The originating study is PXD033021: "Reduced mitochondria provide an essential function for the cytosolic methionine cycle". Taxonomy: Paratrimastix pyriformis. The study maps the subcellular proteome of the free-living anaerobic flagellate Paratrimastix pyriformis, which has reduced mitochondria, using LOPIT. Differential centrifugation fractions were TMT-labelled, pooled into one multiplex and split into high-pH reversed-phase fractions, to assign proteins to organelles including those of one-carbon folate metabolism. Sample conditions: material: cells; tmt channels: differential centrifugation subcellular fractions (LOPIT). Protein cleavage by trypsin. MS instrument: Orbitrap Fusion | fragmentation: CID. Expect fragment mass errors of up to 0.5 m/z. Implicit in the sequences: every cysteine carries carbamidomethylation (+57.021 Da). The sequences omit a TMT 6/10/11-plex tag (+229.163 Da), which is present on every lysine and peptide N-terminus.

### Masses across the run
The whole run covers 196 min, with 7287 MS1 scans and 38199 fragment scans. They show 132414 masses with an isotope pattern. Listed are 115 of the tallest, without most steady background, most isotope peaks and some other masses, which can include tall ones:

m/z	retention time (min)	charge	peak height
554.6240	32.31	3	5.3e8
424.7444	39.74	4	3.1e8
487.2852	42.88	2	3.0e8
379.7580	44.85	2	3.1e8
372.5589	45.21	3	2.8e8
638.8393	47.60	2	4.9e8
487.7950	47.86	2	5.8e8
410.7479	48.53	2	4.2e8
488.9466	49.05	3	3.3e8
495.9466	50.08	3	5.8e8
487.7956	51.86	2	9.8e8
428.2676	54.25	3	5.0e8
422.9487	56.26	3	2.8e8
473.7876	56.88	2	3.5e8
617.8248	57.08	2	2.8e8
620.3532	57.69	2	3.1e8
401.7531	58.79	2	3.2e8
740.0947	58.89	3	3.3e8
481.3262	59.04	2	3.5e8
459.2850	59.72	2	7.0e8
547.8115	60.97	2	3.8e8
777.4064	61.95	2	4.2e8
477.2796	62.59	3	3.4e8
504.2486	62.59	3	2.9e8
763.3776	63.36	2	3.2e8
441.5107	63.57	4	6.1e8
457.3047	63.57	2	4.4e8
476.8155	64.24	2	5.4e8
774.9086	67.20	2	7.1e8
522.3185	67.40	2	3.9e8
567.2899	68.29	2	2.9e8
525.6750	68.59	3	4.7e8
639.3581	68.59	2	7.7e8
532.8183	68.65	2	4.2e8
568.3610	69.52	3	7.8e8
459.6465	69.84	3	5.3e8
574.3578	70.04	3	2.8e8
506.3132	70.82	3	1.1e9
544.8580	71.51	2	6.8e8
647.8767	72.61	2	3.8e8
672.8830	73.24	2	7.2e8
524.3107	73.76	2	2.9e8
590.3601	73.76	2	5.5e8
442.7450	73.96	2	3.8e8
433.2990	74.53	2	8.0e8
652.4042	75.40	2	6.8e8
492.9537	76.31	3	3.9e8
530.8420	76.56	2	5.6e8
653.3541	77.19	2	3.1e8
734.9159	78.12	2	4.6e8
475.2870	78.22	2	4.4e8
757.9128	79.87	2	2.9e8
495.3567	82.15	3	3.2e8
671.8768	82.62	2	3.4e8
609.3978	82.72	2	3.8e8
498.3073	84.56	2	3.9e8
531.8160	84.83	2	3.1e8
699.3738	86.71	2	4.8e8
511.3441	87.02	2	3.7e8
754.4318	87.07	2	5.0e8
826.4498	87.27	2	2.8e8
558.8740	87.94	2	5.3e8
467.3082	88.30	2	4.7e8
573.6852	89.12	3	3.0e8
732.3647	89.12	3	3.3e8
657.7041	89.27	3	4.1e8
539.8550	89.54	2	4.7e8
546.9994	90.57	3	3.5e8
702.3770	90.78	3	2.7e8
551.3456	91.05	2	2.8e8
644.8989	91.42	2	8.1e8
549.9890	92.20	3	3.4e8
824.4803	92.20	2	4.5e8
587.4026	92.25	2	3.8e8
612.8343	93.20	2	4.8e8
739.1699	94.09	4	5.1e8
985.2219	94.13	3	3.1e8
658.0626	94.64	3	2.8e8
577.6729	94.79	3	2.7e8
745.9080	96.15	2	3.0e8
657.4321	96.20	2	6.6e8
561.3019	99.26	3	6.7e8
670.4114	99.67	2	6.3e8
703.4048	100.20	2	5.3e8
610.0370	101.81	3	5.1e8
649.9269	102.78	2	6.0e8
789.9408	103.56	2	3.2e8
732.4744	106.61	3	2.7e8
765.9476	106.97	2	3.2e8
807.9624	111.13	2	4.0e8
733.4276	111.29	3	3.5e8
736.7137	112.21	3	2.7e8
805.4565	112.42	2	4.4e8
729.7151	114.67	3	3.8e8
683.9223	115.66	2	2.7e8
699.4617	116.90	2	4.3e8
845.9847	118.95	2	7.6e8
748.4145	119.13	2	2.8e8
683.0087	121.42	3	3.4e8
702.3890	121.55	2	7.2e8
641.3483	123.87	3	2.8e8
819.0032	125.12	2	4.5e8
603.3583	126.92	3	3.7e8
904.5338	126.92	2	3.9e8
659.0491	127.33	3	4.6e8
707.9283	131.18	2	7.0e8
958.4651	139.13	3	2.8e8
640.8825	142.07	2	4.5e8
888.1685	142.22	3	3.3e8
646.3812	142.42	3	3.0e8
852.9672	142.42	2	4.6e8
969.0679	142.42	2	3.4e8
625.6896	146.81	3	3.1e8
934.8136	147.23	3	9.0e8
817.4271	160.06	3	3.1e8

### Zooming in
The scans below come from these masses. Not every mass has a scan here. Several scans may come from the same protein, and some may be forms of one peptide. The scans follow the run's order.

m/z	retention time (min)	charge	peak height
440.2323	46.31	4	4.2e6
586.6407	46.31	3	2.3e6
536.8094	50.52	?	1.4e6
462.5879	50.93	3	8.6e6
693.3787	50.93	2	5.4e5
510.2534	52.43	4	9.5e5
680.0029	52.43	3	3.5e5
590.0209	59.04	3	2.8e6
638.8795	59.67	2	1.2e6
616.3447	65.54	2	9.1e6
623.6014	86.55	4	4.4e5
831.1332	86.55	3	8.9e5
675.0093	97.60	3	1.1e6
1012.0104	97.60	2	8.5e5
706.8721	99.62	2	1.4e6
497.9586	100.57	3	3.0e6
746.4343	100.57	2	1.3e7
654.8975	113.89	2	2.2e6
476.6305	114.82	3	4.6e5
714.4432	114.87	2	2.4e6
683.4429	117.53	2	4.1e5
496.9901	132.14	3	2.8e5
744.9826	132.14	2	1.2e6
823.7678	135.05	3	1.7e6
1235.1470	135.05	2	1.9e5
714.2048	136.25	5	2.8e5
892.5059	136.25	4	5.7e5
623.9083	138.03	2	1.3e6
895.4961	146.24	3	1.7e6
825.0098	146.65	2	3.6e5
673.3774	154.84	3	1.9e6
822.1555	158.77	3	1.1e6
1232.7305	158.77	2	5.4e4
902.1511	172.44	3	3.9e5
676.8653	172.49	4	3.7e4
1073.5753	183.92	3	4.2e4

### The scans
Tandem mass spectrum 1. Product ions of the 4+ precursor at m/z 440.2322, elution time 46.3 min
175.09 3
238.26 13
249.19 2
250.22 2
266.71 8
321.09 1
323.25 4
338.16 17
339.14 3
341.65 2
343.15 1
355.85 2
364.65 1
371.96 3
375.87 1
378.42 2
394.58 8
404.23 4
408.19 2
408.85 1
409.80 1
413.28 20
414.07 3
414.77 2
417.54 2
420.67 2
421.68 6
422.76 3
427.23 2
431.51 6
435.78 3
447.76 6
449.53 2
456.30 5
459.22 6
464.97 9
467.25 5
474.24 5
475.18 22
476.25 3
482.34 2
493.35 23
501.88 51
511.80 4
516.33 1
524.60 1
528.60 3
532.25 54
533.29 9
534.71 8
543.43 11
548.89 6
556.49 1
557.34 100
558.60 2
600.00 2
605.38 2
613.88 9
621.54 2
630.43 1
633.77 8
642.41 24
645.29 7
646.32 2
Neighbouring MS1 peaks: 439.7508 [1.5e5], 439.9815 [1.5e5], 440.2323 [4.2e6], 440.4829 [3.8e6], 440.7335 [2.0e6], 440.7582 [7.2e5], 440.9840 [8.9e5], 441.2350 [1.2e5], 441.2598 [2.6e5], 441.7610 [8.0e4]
Best candidate: IRPNDCQLGHYR [secure]
Identified fragments: {"175.09": "y1", "338.16": "y2", "475.18": "y3", "238.26": "y3++", "532.25": "y4", "266.71": "y4++", "645.29": "y5", "413.28": "b5++", "493.35": "b6++", "557.34": "b7++", "613.88": "b8++", "642.41": "b9++", "476.25": "y3 isotope", "533.29": "y4 isotope", "646.32": "y5 isotope"}

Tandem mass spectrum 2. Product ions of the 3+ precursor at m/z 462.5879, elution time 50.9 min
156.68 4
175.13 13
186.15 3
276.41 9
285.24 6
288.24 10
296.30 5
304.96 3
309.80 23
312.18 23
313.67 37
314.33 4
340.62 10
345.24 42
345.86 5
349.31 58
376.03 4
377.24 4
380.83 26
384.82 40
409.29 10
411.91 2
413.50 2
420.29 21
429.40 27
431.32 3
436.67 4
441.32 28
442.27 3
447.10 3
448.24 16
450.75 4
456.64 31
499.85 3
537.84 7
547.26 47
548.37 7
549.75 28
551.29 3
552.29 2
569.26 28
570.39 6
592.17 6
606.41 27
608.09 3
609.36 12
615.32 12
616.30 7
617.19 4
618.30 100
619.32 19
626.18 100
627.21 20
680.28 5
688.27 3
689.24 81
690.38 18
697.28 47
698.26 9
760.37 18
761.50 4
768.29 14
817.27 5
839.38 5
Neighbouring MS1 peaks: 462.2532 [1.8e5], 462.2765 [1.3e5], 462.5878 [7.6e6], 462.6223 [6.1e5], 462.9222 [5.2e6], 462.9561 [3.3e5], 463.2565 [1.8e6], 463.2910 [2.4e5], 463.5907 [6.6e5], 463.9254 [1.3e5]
Best candidate: FAVAAAGQEHR [secure]
Identified fragments: {"175.13": "y1", "312.18": "y2", "569.26": "y4", "626.18": "y5", "313.67": "y5++", "697.28": "y6", "349.31": "y6++", "768.29": "y7", "384.82": "y7++", "839.38": "y8", "448.24": "b2", "547.26": "b3", "618.30": "b4", "309.80": "b4++", "689.24": "b5", "345.24": "b5++", "760.37": "b6", "380.83": "b6++", "409.29": "b7++", "537.84": "b9++", "606.41": "b10++", "551.29": "y4-H2O", "680.28": "y6-NH3", "340.62": "y6-NH3++ or y6-H2O++", "420.29": "y8++ or a2", "456.64": "p-H2O+++", "548.37": "b3 isotope", "570.39": "y4 isotope", "619.32": "b4 isotope", "627.21": "y5 isotope", "690.38": "b5 isotope", "698.26": "y6 isotope", "761.50": "b6 isotope"}

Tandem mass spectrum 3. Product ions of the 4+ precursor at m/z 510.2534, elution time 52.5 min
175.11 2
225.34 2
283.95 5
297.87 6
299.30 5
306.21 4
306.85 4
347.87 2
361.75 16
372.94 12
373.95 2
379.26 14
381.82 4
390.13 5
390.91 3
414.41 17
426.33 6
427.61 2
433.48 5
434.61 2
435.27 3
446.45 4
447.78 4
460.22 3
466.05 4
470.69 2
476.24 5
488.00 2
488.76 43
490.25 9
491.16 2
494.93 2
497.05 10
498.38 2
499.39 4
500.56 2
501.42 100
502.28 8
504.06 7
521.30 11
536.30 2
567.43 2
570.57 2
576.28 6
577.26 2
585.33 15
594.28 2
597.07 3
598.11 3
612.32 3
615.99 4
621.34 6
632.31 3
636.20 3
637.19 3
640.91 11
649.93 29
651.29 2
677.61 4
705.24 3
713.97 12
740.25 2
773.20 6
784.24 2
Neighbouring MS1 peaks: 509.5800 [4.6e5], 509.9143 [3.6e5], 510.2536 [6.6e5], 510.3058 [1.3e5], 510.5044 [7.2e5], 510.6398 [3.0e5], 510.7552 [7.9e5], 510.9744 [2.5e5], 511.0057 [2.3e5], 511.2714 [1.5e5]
Best candidate: ALPTQEQFDQSDHHR [secure]
Identified fragments: {"175.11": "y1", "651.29": "y5", "521.30": "y8++", "585.33": "y9++", "649.93": "y10++", "713.97": "y11++", "414.41": "b2", "612.32": "b4", "640.91": "y10-H2O++", "490.25": "b7-H2O++"}

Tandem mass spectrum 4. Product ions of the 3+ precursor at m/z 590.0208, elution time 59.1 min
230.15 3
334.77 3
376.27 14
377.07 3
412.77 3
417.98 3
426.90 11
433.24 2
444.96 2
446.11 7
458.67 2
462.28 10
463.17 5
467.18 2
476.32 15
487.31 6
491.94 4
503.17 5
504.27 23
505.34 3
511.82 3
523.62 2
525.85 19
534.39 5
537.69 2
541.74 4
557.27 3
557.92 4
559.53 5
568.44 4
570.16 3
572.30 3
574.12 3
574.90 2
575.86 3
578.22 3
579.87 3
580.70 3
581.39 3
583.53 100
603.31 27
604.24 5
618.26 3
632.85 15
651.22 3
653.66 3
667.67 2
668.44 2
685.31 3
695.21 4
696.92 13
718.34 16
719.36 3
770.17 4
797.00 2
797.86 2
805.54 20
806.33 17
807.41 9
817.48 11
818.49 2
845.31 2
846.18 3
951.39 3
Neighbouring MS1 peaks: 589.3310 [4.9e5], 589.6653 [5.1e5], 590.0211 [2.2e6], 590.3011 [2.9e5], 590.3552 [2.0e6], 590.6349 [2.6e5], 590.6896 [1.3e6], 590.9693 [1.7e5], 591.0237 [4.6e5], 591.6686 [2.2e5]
Best candidate: RPGQPSVVDVQK [secure]
Identified fragments: {"376.27": "y1", "504.27": "y2", "603.31": "y3", "718.34": "y4", "817.48": "y5", "668.44": "b4", "426.90": "b6++", "476.32": "b7++", "525.85": "b8++", "583.53": "b9++", "632.85": "b10++", "696.92": "b11++", "487.31": "y2-NH3", "377.07": "y1 isotope", "505.34": "y2 isotope", "604.24": "y3 isotope", "719.36": "y4 isotope", "818.49": "y5 isotope"}

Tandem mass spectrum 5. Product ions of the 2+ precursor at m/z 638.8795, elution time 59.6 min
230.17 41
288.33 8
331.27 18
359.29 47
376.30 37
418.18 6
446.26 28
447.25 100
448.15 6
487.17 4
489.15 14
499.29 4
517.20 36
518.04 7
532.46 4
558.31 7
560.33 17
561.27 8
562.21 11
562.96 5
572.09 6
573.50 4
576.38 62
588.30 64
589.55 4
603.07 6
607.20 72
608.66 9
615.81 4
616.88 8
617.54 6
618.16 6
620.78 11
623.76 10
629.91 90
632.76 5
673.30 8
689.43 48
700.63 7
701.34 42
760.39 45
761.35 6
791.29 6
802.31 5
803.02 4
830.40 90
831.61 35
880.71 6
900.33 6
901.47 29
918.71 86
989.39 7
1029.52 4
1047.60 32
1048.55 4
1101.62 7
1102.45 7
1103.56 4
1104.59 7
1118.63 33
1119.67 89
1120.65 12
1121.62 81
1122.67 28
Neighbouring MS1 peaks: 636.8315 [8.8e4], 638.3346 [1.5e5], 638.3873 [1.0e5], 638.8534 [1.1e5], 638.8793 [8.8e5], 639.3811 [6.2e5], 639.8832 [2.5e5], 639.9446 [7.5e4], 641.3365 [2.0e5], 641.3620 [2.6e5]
Best candidate: ESAALEAK [secure]
Identified fragments: {"376.30": "y1", "447.25": "y2", "576.38": "y3", "689.43": "y4", "760.39": "y5", "918.71": "y7", "359.29": "b1", "446.26": "b2", "517.20": "b3", "588.30": "b4", "701.34": "b5", "830.40": "b6", "901.47": "b7", "558.31": "y3-H2O", "499.29": "b3-H2O", "331.27": "a1", "418.18": "a2", "489.15": "a3", "560.33": "a4", "629.91": "p-H2O++", "448.15": "y2 isotope", "518.04": "b3 isotope", "761.35": "y5 isotope"}

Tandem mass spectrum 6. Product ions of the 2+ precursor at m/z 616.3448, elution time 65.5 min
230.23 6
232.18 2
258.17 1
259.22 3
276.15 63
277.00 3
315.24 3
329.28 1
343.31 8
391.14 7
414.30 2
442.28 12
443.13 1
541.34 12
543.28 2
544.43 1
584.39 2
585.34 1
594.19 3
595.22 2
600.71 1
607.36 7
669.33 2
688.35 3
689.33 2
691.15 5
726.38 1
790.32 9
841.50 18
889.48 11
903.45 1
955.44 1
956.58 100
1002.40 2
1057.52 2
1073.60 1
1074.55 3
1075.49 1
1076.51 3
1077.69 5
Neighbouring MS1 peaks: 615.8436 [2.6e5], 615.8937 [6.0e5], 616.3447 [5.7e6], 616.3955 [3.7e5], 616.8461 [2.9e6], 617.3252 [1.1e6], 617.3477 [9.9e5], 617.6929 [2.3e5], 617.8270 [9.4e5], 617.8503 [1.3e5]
Best candidate: LVVAGGDDTR [secure]
Identified fragments: {"276.15": "y2", "391.14": "y3", "691.15": "y7", "790.32": "y8", "889.48": "y9", "343.31": "b1", "442.28": "b2", "541.34": "b3", "669.33": "b5", "841.50": "b7", "956.58": "b8", "1057.52": "b9", "259.22": "y2-NH3", "315.24": "a1", "414.30": "a2", "607.36": "p-H2O++", "443.13": "b2 isotope"}

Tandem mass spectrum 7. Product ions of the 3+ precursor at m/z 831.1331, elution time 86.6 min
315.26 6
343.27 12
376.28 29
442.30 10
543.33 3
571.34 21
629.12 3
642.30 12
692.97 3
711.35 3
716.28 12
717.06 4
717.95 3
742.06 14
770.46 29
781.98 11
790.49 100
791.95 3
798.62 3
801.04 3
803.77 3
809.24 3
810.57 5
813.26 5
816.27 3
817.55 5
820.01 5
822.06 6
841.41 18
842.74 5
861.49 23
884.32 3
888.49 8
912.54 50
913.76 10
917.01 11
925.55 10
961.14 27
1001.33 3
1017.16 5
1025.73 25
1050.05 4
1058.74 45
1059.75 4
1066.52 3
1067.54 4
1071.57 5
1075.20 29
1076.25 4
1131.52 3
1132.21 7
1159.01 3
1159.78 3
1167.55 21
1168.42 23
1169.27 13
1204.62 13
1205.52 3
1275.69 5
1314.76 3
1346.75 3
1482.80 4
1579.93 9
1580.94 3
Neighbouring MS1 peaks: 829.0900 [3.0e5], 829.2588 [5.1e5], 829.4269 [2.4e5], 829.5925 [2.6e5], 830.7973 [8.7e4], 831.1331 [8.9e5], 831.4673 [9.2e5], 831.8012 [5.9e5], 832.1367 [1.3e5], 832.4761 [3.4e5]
Best candidate: LVEAQAAPPAGWAQRPQDK [secure]
Identified fragments: {"376.28": "y1", "716.28": "y4", "1071.57": "y7", "1314.76": "y9", "1482.80": "y11", "742.06": "y11++", "1579.93": "y12", "790.49": "y12++", "861.49": "y14++", "925.55": "y15++", "961.14": "y16++", "1025.73": "y17++", "1075.20": "y18++", "343.27": "b1", "442.30": "b2", "571.34": "b3", "642.30": "b4", "770.46": "b5", "841.41": "b6", "912.54": "b7", "810.57": "b14++", "888.49": "b15++", "1001.33": "b17++", "1058.74": "b18++", "315.26": "a1", "543.33": "a3", "1580.94": "y12 isotope"}

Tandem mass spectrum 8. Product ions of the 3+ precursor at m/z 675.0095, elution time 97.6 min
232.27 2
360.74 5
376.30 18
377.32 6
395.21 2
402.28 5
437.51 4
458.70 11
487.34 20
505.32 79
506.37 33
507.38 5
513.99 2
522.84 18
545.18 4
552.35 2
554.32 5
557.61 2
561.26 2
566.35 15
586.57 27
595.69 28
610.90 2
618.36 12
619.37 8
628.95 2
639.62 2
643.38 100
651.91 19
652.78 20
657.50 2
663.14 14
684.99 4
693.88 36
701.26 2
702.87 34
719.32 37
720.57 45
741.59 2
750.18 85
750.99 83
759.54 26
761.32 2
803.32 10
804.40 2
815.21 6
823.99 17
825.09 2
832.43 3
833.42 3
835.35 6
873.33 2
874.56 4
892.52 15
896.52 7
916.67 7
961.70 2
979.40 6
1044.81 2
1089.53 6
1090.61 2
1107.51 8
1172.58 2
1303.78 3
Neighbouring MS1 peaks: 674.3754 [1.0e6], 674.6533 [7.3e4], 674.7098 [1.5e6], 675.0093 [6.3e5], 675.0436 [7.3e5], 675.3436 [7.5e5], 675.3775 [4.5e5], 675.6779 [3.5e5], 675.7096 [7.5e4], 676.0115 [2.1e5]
Best candidate: VTMNQIGASGDPDLYGR [probable]
Identified fragments: {"232.27": "y2", "395.21": "y3", "720.57": "y6", "360.74": "y6++", "835.35": "y7", "892.52": "y8", "979.40": "y9", "1107.51": "y11", "554.32": "y11++", "610.90": "y12++", "561.26": "b3", "803.32": "b5", "458.70": "b6++", "487.34": "b7++", "522.84": "b8++", "566.35": "b9++", "1303.78": "b11", "652.78": "b11++", "815.21": "b14++", "896.52": "b15++", "1089.53": "y11-H2O", "657.50": "b4-H2O", "513.99": "b8-H2O++", "643.38": "b11-H2O++", "804.40": "b5 isotope", "1090.61": "y11-H2O isotope"}

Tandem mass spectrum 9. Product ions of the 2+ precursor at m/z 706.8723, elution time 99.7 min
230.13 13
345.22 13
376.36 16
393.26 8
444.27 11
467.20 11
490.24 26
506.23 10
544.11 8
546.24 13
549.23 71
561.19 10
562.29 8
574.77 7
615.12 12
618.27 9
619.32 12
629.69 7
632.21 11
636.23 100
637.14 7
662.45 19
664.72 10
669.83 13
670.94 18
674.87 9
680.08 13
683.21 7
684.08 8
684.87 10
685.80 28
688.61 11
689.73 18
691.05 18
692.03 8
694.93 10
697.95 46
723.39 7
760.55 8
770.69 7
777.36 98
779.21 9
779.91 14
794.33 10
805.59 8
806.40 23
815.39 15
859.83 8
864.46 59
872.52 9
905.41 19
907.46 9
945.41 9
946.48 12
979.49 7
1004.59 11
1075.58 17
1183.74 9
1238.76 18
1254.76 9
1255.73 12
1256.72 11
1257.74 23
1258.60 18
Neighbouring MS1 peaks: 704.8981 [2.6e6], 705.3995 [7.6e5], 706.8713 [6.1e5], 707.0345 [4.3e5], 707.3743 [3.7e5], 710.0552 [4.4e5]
Best candidate: GFDLDQVAYR [secure]
Identified fragments: {"636.23": "y5", "376.36": "y6++", "864.46": "y7", "979.49": "y8", "549.23": "b3", "662.45": "b4", "777.36": "b5", "905.41": "b6", "1004.59": "b7", "1075.58": "b8", "1238.76": "b9", "619.32": "y5-NH3", "490.24": "y4-H2O or y8++", "697.95": "p-H2O++", "637.14": "y5 isotope"}

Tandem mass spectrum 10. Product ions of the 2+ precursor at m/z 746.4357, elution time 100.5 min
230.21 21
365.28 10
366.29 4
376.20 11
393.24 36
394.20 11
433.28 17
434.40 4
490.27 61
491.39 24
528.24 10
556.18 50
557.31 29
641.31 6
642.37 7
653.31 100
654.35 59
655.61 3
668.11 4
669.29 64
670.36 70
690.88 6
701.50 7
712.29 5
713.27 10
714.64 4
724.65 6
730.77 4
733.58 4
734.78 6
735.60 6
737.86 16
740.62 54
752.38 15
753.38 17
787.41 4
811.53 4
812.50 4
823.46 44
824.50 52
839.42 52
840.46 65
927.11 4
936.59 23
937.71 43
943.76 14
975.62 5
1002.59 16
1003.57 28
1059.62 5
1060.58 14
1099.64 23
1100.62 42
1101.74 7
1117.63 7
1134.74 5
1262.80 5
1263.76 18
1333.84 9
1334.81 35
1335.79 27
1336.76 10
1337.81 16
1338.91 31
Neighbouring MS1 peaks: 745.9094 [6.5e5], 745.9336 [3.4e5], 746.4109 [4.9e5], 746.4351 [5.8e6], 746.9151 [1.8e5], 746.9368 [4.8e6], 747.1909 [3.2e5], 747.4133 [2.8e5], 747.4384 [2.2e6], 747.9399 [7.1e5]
Best candidate: YYLAVYGGK [secure]
Identified fragments: {"376.20": "y1", "433.28": "y2", "490.27": "y3", "653.31": "y4", "752.38": "y5", "823.46": "y6", "936.59": "y7", "1099.64": "y8", "393.24": "b1", "556.18": "b2", "669.29": "b3", "839.42": "b5", "1002.59": "b6", "1059.62": "b7", "365.28": "a1", "528.24": "a2", "641.31": "a3", "811.53": "a5", "394.20": "b1 isotope", "434.40": "y2 isotope", "491.39": "y3 isotope"}

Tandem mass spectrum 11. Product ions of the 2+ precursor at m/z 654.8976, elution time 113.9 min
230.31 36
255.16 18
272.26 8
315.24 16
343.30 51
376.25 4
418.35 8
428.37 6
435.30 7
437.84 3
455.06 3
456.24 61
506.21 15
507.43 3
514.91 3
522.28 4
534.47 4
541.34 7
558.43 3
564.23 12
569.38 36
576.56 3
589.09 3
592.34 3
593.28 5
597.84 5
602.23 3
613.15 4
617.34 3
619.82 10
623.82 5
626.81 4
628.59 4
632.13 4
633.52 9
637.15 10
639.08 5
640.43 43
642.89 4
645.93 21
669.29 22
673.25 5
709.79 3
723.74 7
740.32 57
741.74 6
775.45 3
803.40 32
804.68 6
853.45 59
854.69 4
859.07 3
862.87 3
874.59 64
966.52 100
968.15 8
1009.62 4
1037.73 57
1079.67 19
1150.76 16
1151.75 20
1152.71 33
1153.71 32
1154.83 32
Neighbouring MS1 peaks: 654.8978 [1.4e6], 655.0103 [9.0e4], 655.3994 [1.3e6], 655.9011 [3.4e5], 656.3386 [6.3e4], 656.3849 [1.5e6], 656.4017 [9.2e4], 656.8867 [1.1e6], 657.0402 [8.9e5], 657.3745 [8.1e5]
Best candidate: LLIAYAYPR [secure]
Identified fragments: {"272.26": "y2", "435.30": "y3", "506.21": "y4", "669.29": "y5", "740.32": "y6", "853.45": "y7", "966.52": "y8", "343.30": "b1", "456.24": "b2", "569.38": "b3", "640.43": "b4", "803.40": "b5", "874.59": "b6", "1037.73": "b7", "255.16": "y2-NH3", "315.24": "a1", "428.37": "a2", "541.34": "a3", "775.45": "a5", "1009.62": "a7", "645.93": "p-H2O++"}

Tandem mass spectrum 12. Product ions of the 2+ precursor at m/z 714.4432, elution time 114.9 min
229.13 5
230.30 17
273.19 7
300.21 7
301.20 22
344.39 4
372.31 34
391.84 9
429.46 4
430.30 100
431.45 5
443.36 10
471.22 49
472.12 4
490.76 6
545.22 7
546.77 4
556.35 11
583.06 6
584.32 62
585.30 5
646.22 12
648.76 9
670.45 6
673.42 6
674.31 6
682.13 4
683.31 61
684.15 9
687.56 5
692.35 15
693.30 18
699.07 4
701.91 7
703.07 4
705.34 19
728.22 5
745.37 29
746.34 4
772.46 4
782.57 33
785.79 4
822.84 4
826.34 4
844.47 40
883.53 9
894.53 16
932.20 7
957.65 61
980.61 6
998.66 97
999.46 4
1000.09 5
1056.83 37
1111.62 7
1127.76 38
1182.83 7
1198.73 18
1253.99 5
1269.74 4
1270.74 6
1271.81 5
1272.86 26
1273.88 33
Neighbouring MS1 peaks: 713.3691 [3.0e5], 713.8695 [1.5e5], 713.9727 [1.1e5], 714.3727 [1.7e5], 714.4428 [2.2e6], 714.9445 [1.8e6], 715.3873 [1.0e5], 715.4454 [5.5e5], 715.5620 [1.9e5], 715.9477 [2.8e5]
Best candidate: AAVLVVTDLAAR [secure]
Identified fragments: {"430.30": "y4", "545.22": "y5", "646.22": "y6", "745.37": "y7", "844.47": "y8", "957.65": "y9", "1056.83": "y10", "1127.76": "y11", "301.20": "b1", "372.31": "b2", "471.22": "b3", "584.32": "b4", "683.31": "b5", "782.57": "b6", "883.53": "b7", "998.66": "b8", "1111.62": "b9", "1182.83": "b10", "229.13": "y2-NH3", "300.21": "y3-NH3", "826.34": "y8-H2O", "980.61": "b8-H2O", "273.19": "a1", "344.39": "a2", "443.36": "a3", "556.35": "a4", "705.34": "p-H2O++", "431.45": "y4 isotope", "472.12": "b3 isotope", "585.30": "b4 isotope", "684.15": "b5 isotope", "746.34": "y7 isotope"}

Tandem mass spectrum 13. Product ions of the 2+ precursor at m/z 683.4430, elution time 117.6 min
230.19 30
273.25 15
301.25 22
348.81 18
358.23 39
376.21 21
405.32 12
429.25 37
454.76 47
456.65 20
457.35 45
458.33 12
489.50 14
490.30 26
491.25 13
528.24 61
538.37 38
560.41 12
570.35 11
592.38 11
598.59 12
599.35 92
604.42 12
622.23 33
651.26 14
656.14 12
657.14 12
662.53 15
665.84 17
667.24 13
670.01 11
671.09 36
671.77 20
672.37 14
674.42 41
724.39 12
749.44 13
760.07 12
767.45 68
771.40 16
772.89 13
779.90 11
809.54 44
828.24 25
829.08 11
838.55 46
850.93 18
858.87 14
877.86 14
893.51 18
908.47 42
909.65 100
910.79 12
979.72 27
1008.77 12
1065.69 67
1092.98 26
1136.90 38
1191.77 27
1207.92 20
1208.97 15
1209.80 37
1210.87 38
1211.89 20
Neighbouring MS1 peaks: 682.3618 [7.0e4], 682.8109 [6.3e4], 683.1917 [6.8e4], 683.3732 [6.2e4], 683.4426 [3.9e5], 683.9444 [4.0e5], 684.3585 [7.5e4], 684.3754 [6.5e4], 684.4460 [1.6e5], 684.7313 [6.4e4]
Best candidate: AGVAAPLVGLLR [secure]
Identified fragments: {"458.33": "y4", "767.45": "y7", "838.55": "y8", "909.65": "y9", "1008.77": "y10", "1065.69": "y11", "301.25": "b1", "358.23": "b2", "457.35": "b3", "528.24": "b4", "599.35": "b5", "809.54": "b7", "908.47": "b8", "1191.77": "b11", "273.25": "a1", "429.25": "a3", "674.42": "p-H2O++", "910.79": "y9 isotope"}

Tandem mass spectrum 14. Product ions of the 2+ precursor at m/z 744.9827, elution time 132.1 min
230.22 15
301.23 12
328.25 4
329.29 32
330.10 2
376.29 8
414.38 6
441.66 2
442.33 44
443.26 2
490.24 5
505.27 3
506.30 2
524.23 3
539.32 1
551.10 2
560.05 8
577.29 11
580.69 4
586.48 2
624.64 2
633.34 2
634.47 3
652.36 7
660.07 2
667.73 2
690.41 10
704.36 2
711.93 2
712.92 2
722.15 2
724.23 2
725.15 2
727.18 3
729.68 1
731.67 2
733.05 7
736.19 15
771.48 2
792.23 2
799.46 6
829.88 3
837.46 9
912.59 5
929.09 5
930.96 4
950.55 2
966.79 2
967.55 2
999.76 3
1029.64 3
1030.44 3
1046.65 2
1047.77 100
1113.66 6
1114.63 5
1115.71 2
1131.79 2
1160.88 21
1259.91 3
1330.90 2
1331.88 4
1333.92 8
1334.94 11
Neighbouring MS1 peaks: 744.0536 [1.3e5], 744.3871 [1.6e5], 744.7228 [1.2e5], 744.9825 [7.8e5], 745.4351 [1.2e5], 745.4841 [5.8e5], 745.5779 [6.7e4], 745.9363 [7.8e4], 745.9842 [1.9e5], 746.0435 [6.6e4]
Best candidate: VIPLFLSNK [secure]
Identified fragments: {"376.29": "y1", "490.24": "y2", "577.29": "y3", "690.41": "y4", "837.46": "y5", "1047.77": "y7", "524.23": "y7++", "1160.88": "y8", "329.29": "b1", "442.33": "b2", "539.32": "b3", "652.36": "b4", "799.46": "b5", "912.59": "b6", "999.76": "b7", "1113.66": "b8", "1029.64": "y7-H2O", "634.47": "b4-H2O", "301.23": "a1", "414.38": "a2", "736.19": "p-H2O++", "443.26": "b2 isotope", "1114.63": "b8 isotope"}

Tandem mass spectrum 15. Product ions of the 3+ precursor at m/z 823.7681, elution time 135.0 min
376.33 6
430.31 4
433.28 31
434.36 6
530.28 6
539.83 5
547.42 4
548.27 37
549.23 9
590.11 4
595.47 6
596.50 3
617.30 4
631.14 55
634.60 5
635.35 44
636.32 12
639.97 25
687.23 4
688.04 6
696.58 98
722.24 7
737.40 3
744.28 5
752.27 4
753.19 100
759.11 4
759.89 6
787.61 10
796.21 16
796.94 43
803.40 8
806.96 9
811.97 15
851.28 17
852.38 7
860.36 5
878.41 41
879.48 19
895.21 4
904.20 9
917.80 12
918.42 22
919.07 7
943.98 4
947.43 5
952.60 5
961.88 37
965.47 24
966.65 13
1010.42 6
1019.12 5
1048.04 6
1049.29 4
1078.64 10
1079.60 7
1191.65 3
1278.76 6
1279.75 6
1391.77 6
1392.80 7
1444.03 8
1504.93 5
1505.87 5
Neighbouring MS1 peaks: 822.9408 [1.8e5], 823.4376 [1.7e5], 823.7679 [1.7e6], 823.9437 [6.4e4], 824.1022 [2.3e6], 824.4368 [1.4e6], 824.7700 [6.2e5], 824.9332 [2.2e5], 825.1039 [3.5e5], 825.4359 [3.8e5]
Best candidate: SICFNPTGTAIISGWSDGK [secure]
Identified fragments: {"376.33": "y1", "433.28": "y2", "548.27": "y3", "635.35": "y4", "878.41": "y6", "965.47": "y7", "1078.64": "y8", "539.83": "y8++", "1191.65": "y9", "430.31": "b2", "737.40": "b4", "851.28": "b5", "1278.76": "b10", "639.97": "b10++", "1391.77": "b11", "696.58": "b11++", "1504.93": "b12", "753.19": "b12++", "796.21": "b13++", "918.42": "b15++", "961.88": "b16++", "1019.12": "b17++", "530.28": "y3-H2O", "617.30": "y4-H2O", "803.40": "y5-H2O", "860.36": "y6-H2O", "947.43": "y7-H2O", "595.47": "b9-H2O++", "787.61": "b13-H2O++", "952.60": "b16-H2O++", "434.36": "y2 isotope", "549.23": "y3 isotope", "636.32": "y4 isotope", "852.38": "b5 isotope", "879.48": "y6 isotope", "966.65": "y7 isotope", "1079.60": "y8 isotope", "1279.75": "b10 isotope", "1505.87": "b12 isotope"}

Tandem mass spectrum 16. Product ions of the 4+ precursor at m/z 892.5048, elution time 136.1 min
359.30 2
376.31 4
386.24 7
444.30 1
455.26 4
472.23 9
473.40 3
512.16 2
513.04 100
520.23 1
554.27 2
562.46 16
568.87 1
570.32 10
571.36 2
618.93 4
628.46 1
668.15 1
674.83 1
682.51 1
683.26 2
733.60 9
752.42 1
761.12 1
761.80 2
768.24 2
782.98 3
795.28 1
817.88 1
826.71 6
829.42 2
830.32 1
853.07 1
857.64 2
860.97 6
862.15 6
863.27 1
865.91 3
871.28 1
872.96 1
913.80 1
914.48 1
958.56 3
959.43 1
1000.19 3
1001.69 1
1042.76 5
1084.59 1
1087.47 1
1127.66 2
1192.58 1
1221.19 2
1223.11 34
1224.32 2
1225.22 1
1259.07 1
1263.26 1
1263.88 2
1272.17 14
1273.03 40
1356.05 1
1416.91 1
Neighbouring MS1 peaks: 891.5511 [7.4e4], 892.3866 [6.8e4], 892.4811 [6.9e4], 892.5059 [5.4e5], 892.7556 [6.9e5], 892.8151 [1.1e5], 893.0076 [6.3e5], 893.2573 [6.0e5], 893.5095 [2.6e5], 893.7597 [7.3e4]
Best candidate: EIPPYQGIGSEEDSLASVTQLVPKPPK [secure]
Identified fragments: {"376.31": "y1", "570.32": "y3", "513.04": "y5++", "562.46": "y6++", "618.93": "y7++", "733.60": "y9++", "782.98": "y10++", "826.71": "y11++", "862.15": "y12++", "472.23": "b2", "829.42": "b5", "958.56": "b16++", "1223.11": "b21++", "1272.17": "b22++", "1042.76": "b18-H2O++", "571.36": "y3 isotope", "830.32": "b5 isotope"}

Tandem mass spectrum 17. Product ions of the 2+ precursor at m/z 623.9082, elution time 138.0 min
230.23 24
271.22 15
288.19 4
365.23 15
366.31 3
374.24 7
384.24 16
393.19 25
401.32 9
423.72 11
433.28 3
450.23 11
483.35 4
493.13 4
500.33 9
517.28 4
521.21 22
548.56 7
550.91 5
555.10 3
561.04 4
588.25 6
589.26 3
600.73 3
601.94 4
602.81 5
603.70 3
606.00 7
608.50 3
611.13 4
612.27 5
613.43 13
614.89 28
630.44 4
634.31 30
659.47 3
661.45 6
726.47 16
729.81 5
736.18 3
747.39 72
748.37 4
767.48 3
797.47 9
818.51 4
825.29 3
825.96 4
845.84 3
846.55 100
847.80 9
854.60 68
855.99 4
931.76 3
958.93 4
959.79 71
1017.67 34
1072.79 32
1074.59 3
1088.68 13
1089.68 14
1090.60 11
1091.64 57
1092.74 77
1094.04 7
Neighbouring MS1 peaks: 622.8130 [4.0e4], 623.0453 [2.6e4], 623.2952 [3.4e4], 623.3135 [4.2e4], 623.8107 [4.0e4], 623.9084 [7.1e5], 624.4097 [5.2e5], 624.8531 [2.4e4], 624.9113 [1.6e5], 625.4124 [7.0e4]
Best candidate: YGALLVLLR [secure]
Identified fragments: {"288.19": "y2", "401.32": "y3", "500.33": "y4", "613.43": "y5", "726.47": "y6", "797.47": "y7", "854.60": "y8", "393.19": "b1", "450.23": "b2", "521.21": "b3", "634.31": "b4", "747.39": "b5", "846.55": "b6", "1072.79": "b8", "271.22": "y2-NH3", "384.24": "y3-NH3", "483.35": "y4-NH3", "365.23": "a1", "818.51": "a6", "614.89": "p-H2O++", "748.37": "b5 isotope"}

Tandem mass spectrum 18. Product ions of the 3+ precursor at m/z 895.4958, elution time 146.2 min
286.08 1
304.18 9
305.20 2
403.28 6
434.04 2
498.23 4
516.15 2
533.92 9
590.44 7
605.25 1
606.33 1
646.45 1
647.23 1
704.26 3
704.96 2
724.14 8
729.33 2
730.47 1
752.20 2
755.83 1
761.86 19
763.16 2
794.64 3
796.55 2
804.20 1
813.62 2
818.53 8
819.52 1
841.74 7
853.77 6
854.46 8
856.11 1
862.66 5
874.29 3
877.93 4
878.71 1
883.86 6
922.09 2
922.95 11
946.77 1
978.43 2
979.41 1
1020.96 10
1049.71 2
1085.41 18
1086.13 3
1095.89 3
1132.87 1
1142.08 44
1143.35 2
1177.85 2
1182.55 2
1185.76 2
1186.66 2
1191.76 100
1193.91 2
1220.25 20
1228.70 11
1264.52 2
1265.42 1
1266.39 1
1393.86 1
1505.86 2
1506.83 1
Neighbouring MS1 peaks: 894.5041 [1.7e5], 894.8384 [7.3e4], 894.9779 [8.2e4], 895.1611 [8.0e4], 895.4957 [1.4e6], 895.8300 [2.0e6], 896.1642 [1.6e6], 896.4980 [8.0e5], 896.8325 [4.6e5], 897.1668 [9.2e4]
Best candidate: no peptide assigned

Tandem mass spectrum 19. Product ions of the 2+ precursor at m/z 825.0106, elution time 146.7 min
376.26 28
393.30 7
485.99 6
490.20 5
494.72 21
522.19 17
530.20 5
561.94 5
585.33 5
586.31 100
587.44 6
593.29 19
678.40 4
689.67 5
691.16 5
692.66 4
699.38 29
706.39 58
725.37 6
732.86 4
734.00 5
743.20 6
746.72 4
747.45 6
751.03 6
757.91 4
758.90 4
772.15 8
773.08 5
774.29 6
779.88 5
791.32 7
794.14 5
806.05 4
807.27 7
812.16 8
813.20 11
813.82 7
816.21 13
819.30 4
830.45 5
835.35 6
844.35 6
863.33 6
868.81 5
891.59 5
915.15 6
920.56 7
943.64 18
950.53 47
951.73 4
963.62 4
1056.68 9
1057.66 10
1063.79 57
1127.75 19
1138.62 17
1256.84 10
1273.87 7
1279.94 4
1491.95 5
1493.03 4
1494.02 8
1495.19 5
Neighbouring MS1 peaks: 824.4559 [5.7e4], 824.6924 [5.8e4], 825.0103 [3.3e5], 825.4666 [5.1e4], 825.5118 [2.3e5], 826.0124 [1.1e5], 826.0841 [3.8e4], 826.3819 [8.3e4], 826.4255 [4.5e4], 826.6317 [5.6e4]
Best candidate: YEALLMLPIK [secure]
Identified fragments: {"376.26": "y1", "586.31": "y3", "699.38": "y4", "830.45": "y5", "943.64": "y6", "1056.68": "y7", "1127.75": "y8", "1256.84": "y9", "393.30": "b1", "522.19": "b2", "593.29": "b3", "706.39": "b4", "950.53": "b6", "1063.79": "b7", "1273.87": "b9", "678.40": "a4", "816.21": "p-H2O++", "587.44": "y3 isotope"}

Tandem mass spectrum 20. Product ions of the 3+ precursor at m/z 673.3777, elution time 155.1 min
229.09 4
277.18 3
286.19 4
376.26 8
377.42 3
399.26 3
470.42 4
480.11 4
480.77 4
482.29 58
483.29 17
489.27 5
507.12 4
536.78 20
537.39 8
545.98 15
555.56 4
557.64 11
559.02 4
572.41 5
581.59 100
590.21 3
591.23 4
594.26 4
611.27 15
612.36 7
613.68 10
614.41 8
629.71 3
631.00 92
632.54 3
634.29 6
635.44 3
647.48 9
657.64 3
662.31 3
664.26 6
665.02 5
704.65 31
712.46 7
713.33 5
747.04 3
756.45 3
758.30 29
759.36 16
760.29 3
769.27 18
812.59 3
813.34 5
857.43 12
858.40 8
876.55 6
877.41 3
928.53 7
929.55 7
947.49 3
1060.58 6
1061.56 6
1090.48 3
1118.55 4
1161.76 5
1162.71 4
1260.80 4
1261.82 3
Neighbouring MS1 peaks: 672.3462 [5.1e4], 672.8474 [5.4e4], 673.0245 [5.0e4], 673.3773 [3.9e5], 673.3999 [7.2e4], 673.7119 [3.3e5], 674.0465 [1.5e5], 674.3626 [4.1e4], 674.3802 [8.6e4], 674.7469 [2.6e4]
Best candidate: AFLADETLAVFEPPLR [secure]
Identified fragments: {"482.29": "y4", "611.27": "y5", "758.30": "y6", "857.43": "y7", "928.53": "y8", "876.55": "b6", "1090.48": "b8", "545.98": "b8++", "581.59": "b9++", "631.00": "b10++", "704.65": "b11++", "769.27": "b12++", "594.26": "y5-NH3", "614.41": "b4-H2O", "536.78": "b8-H2O++", "483.29": "y4 isotope", "612.36": "y5 isotope", "759.36": "y6 isotope", "877.41": "b6 isotope"}

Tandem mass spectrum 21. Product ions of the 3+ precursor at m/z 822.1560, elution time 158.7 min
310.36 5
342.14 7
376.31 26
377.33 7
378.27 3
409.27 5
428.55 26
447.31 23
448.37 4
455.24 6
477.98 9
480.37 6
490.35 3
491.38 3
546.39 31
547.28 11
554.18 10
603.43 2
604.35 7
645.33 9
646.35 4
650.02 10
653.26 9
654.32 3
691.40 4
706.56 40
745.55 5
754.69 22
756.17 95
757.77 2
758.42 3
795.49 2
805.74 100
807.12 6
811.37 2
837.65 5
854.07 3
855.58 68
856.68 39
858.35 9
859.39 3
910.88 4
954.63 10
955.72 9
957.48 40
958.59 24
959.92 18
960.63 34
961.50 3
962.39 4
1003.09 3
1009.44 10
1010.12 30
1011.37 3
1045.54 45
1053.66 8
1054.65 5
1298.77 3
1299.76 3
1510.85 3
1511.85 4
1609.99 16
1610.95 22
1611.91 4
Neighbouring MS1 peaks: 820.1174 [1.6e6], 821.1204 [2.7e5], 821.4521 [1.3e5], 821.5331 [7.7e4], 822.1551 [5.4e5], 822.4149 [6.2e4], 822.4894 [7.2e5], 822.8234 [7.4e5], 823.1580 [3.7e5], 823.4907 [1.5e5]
Best candidate: TMPGEIVPDEIVVPLVVAK [secure]
Identified fragments: {"376.31": "y1", "447.31": "y2", "546.39": "y3", "645.33": "y4", "758.42": "y5", "855.58": "y6", "428.55": "y6++", "954.63": "y7", "477.98": "y7++", "1053.66": "y8", "754.69": "y12++", "858.35": "b6", "957.48": "b7", "1298.77": "b10", "650.02": "b10++", "706.56": "b11++", "1510.85": "b12", "756.17": "b12++", "1609.99": "b13", "805.74": "b13++", "854.07": "b14++", "959.92": "b16++", "1009.44": "b17++", "1045.54": "b18++", "837.65": "y6-H2O", "377.33": "y1 isotope", "448.37": "y2 isotope", "547.28": "y3 isotope", "646.35": "y4 isotope", "856.68": "y6 isotope", "859.39": "b6 isotope", "958.59": "b7 isotope"}

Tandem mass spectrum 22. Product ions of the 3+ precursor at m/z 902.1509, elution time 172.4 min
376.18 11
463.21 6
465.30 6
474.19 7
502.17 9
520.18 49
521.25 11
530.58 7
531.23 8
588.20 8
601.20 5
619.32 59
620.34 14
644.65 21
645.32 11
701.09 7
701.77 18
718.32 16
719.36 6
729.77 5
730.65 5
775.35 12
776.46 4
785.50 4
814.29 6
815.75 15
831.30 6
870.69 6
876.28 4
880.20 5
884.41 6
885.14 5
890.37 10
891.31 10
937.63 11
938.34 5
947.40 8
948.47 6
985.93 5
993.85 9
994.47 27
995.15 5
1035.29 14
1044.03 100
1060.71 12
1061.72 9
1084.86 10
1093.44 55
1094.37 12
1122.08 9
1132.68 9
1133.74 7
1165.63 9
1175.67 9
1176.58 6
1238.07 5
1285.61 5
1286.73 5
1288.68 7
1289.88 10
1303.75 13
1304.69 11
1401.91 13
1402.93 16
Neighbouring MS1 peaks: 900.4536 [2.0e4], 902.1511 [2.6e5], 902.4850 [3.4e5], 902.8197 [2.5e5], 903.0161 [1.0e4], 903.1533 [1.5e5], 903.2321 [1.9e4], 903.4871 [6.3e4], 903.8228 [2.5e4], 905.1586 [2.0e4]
Best candidate: FELGVTAIDLLGNGEDLVVGSGSGR [secure]
Identified fragments: {"376.18": "y4", "463.21": "y5", "520.18": "y6", "718.32": "y8", "831.30": "y9", "1132.68": "y12", "1303.75": "y14", "775.35": "b5", "947.40": "b7", "1060.71": "b8", "1175.67": "b9", "1288.68": "b10", "1401.91": "b11", "815.75": "b14++", "937.63": "b16++", "994.47": "b17++", "1093.44": "b19++", "1122.08": "b20++", "1165.63": "b21++", "502.17": "y6-H2O", "1285.61": "y14-H2O", "619.32": "y7 or b3", "1044.03": "y22++ or b18++", "521.25": "y6 isotope", "719.36": "y8 isotope", "776.46": "b5 isotope", "948.47": "b7 isotope", "1061.72": "b8 isotope", "1133.74": "y12 isotope", "1176.58": "b9 isotope", "1286.73": "y14-H2O isotope", "1304.69": "y14 isotope"}

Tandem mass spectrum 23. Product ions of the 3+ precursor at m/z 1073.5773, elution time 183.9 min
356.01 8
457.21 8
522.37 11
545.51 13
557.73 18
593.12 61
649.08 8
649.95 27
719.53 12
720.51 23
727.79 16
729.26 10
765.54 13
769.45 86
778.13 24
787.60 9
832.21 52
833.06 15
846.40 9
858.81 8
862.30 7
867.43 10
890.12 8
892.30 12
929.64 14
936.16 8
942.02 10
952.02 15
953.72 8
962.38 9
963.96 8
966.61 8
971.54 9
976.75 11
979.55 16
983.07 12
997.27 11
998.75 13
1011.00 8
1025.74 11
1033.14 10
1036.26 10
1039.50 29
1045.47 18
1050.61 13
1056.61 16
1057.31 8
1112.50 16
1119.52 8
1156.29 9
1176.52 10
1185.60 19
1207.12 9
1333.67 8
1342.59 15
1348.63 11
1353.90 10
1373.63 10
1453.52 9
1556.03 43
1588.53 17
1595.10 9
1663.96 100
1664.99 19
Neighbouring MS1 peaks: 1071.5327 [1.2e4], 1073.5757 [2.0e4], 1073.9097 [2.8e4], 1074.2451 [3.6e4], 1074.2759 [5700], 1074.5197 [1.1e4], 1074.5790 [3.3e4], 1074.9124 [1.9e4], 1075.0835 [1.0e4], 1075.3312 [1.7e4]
Best candidate: no confident match

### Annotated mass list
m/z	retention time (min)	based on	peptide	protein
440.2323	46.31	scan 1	IRPNDCQLGHYR	Cilia- and flagella-associated protein 52 (A0ABQ8UDE3)
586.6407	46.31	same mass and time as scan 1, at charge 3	IRPNDCQLGHYR	Cilia- and flagella-associated protein 52 (A0ABQ8UDE3)
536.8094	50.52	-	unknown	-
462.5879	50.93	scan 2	FAVAAAGQEHR	U3 small nucleolar RNA-interacting protein 2 (A0ABQ8UQ03)
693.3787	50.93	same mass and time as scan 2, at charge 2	FAVAAAGQEHR	U3 small nucleolar RNA-interacting protein 2 (A0ABQ8UQ03)
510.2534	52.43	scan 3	ALPTQEQFDQSDHHR	EGF-like domain-containing protein (A0ABQ8UMT4)
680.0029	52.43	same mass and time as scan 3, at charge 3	ALPTQEQFDQSDHHR	EGF-like domain-containing protein (A0ABQ8UMT4)
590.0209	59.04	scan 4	RPGQPSVVDVQK	Flagellar protofilament ribbon protein rib74 (A0ABQ8UEV6)
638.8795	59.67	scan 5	ESAALEAK	Adenylate kinase 8 (A0ABQ8UR64)
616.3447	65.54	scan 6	LVVAGGDDTR	U3 small nucleolar RNA-interacting protein 2 (A0ABQ8UQ03)
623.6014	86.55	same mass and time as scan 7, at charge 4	LVEAQAAPPAGWAQRPQDK	Adenylate kinase 8 (A0ABQ8UR64)
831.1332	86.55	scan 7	LVEAQAAPPAGWAQRPQDK	Adenylate kinase 8 (A0ABQ8UR64)
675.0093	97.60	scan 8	VTMNQIGASGDPDLYGR	EGF-like domain-containing protein (A0ABQ8UMT4)
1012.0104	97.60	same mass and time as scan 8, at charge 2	VTMNQIGASGDPDLYGR	EGF-like domain-containing protein (A0ABQ8UMT4)
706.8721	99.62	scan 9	GFDLDQVAYR	ATP-dependent RNA helicase (A0ABQ8UEX4)
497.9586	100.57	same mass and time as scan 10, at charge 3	YYLAVYGGK	EGF-like domain-containing protein (A0ABQ8UMT4)
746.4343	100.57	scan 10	YYLAVYGGK	EGF-like domain-containing protein (A0ABQ8UMT4)
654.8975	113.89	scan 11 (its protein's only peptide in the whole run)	LLIAYAYPR	Uncharacterized protein (A0ABQ8UA89) (rests on one peptide)
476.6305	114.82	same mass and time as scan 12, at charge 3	AAVLVVTDLAAR	RNA helicase (A0ABQ8U7N6)
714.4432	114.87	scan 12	AAVLVVTDLAAR	RNA helicase (A0ABQ8U7N6)
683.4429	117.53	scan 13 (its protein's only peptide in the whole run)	AGVAAPLVGLLR	Protein kinase domain-containing protein (A0ABQ8UKY9) (rests on one peptide)
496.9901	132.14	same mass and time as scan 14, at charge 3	VIPLFLSNK	ATP-dependent RNA helicase (A0ABQ8UEX4)
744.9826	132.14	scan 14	VIPLFLSNK	ATP-dependent RNA helicase (A0ABQ8UEX4)
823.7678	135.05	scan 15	SICFNPTGTAIISGWSDGK	Cilia- and flagella-associated protein 52 (A0ABQ8UDE3)
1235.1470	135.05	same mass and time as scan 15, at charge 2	SICFNPTGTAIISGWSDGK	Cilia- and flagella-associated protein 52 (A0ABQ8UDE3)
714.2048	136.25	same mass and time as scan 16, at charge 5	EIPPYQGIGSEEDSLASVTQLVPKPPK	Flagellar protofilament ribbon protein rib74 (A0ABQ8UEV6)
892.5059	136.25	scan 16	EIPPYQGIGSEEDSLASVTQLVPKPPK	Flagellar protofilament ribbon protein rib74 (A0ABQ8UEV6)
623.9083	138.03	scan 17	YGALLVLLR	RNA helicase (A0ABQ8U7N6)
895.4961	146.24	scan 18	unknown	-
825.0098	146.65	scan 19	YEALLMLPIK	Protein kinase domain-containing protein (A0ABQ8UC94)
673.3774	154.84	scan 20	AFLADETLAVFEPPLR	Flagellar protofilament ribbon protein rib74 (A0ABQ8UEV6)
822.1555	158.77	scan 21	TMPGEIVPDEIVVPLVVAK	Adenylate kinase 8 (A0ABQ8UR64)
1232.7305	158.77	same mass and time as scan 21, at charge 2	TMPGEIVPDEIVVPLVVAK	Adenylate kinase 8 (A0ABQ8UR64)
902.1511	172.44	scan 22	FELGVTAIDLLGNGEDLVVGSGSGR	Cilia- and flagella-associated protein 52 (A0ABQ8UDE3)
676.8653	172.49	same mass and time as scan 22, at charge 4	FELGVTAIDLLGNGEDLVVGSGSGR	Cilia- and flagella-associated protein 52 (A0ABQ8UDE3)
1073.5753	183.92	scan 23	unknown	-

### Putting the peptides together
- Scans 1, 15 and 22: 3 peptides of Cilia- and flagella-associated protein 52 (PAPYR_7297, A0ABQ8UDE3). These scans cover residues 189-200, 246-270 and 440-458 of its 788 residues.
- Scans 2 and 6: 2 peptides of U3 small nucleolar RNA-interacting protein 2 (PAPYR_4354, A0ABQ8UQ03). These scans cover residues 153-162 and 397-407 of its 578 residues.
- Scans 3, 8 and 10: 3 peptides of EGF-like domain-containing protein (PAPYR_5068, A0ABQ8UMT4). These scans cover residues 92-108, 288-296 and 787-801 of its 852 residues.
- Scans 4, 16 and 20: 3 peptides of Flagellar protofilament ribbon protein rib74 (PAPYR_6646, A0ABQ8UEV6). These scans cover residues 340-366, 405-420 and 507-518 of its 622 residues.
- Scans 5, 7 and 21: 3 peptides of Adenylate kinase 8 (PAPYR_3193, A0ABQ8UR64). These scans cover residues 109-127, 297-304 and 392-410 of its 486 residues.
- Scans 9 and 14: 2 peptides of ATP-dependent RNA helicase (PAPYR_9667, A0ABQ8UEX4). These scans cover residues 37-45 and 551-560 of its 845 residues.
- Scans 12 and 17: 2 peptides of RNA helicase (PAPYR_9742, A0ABQ8U7N6). These scans cover residues 27-35 and 163-174 of its 753 residues.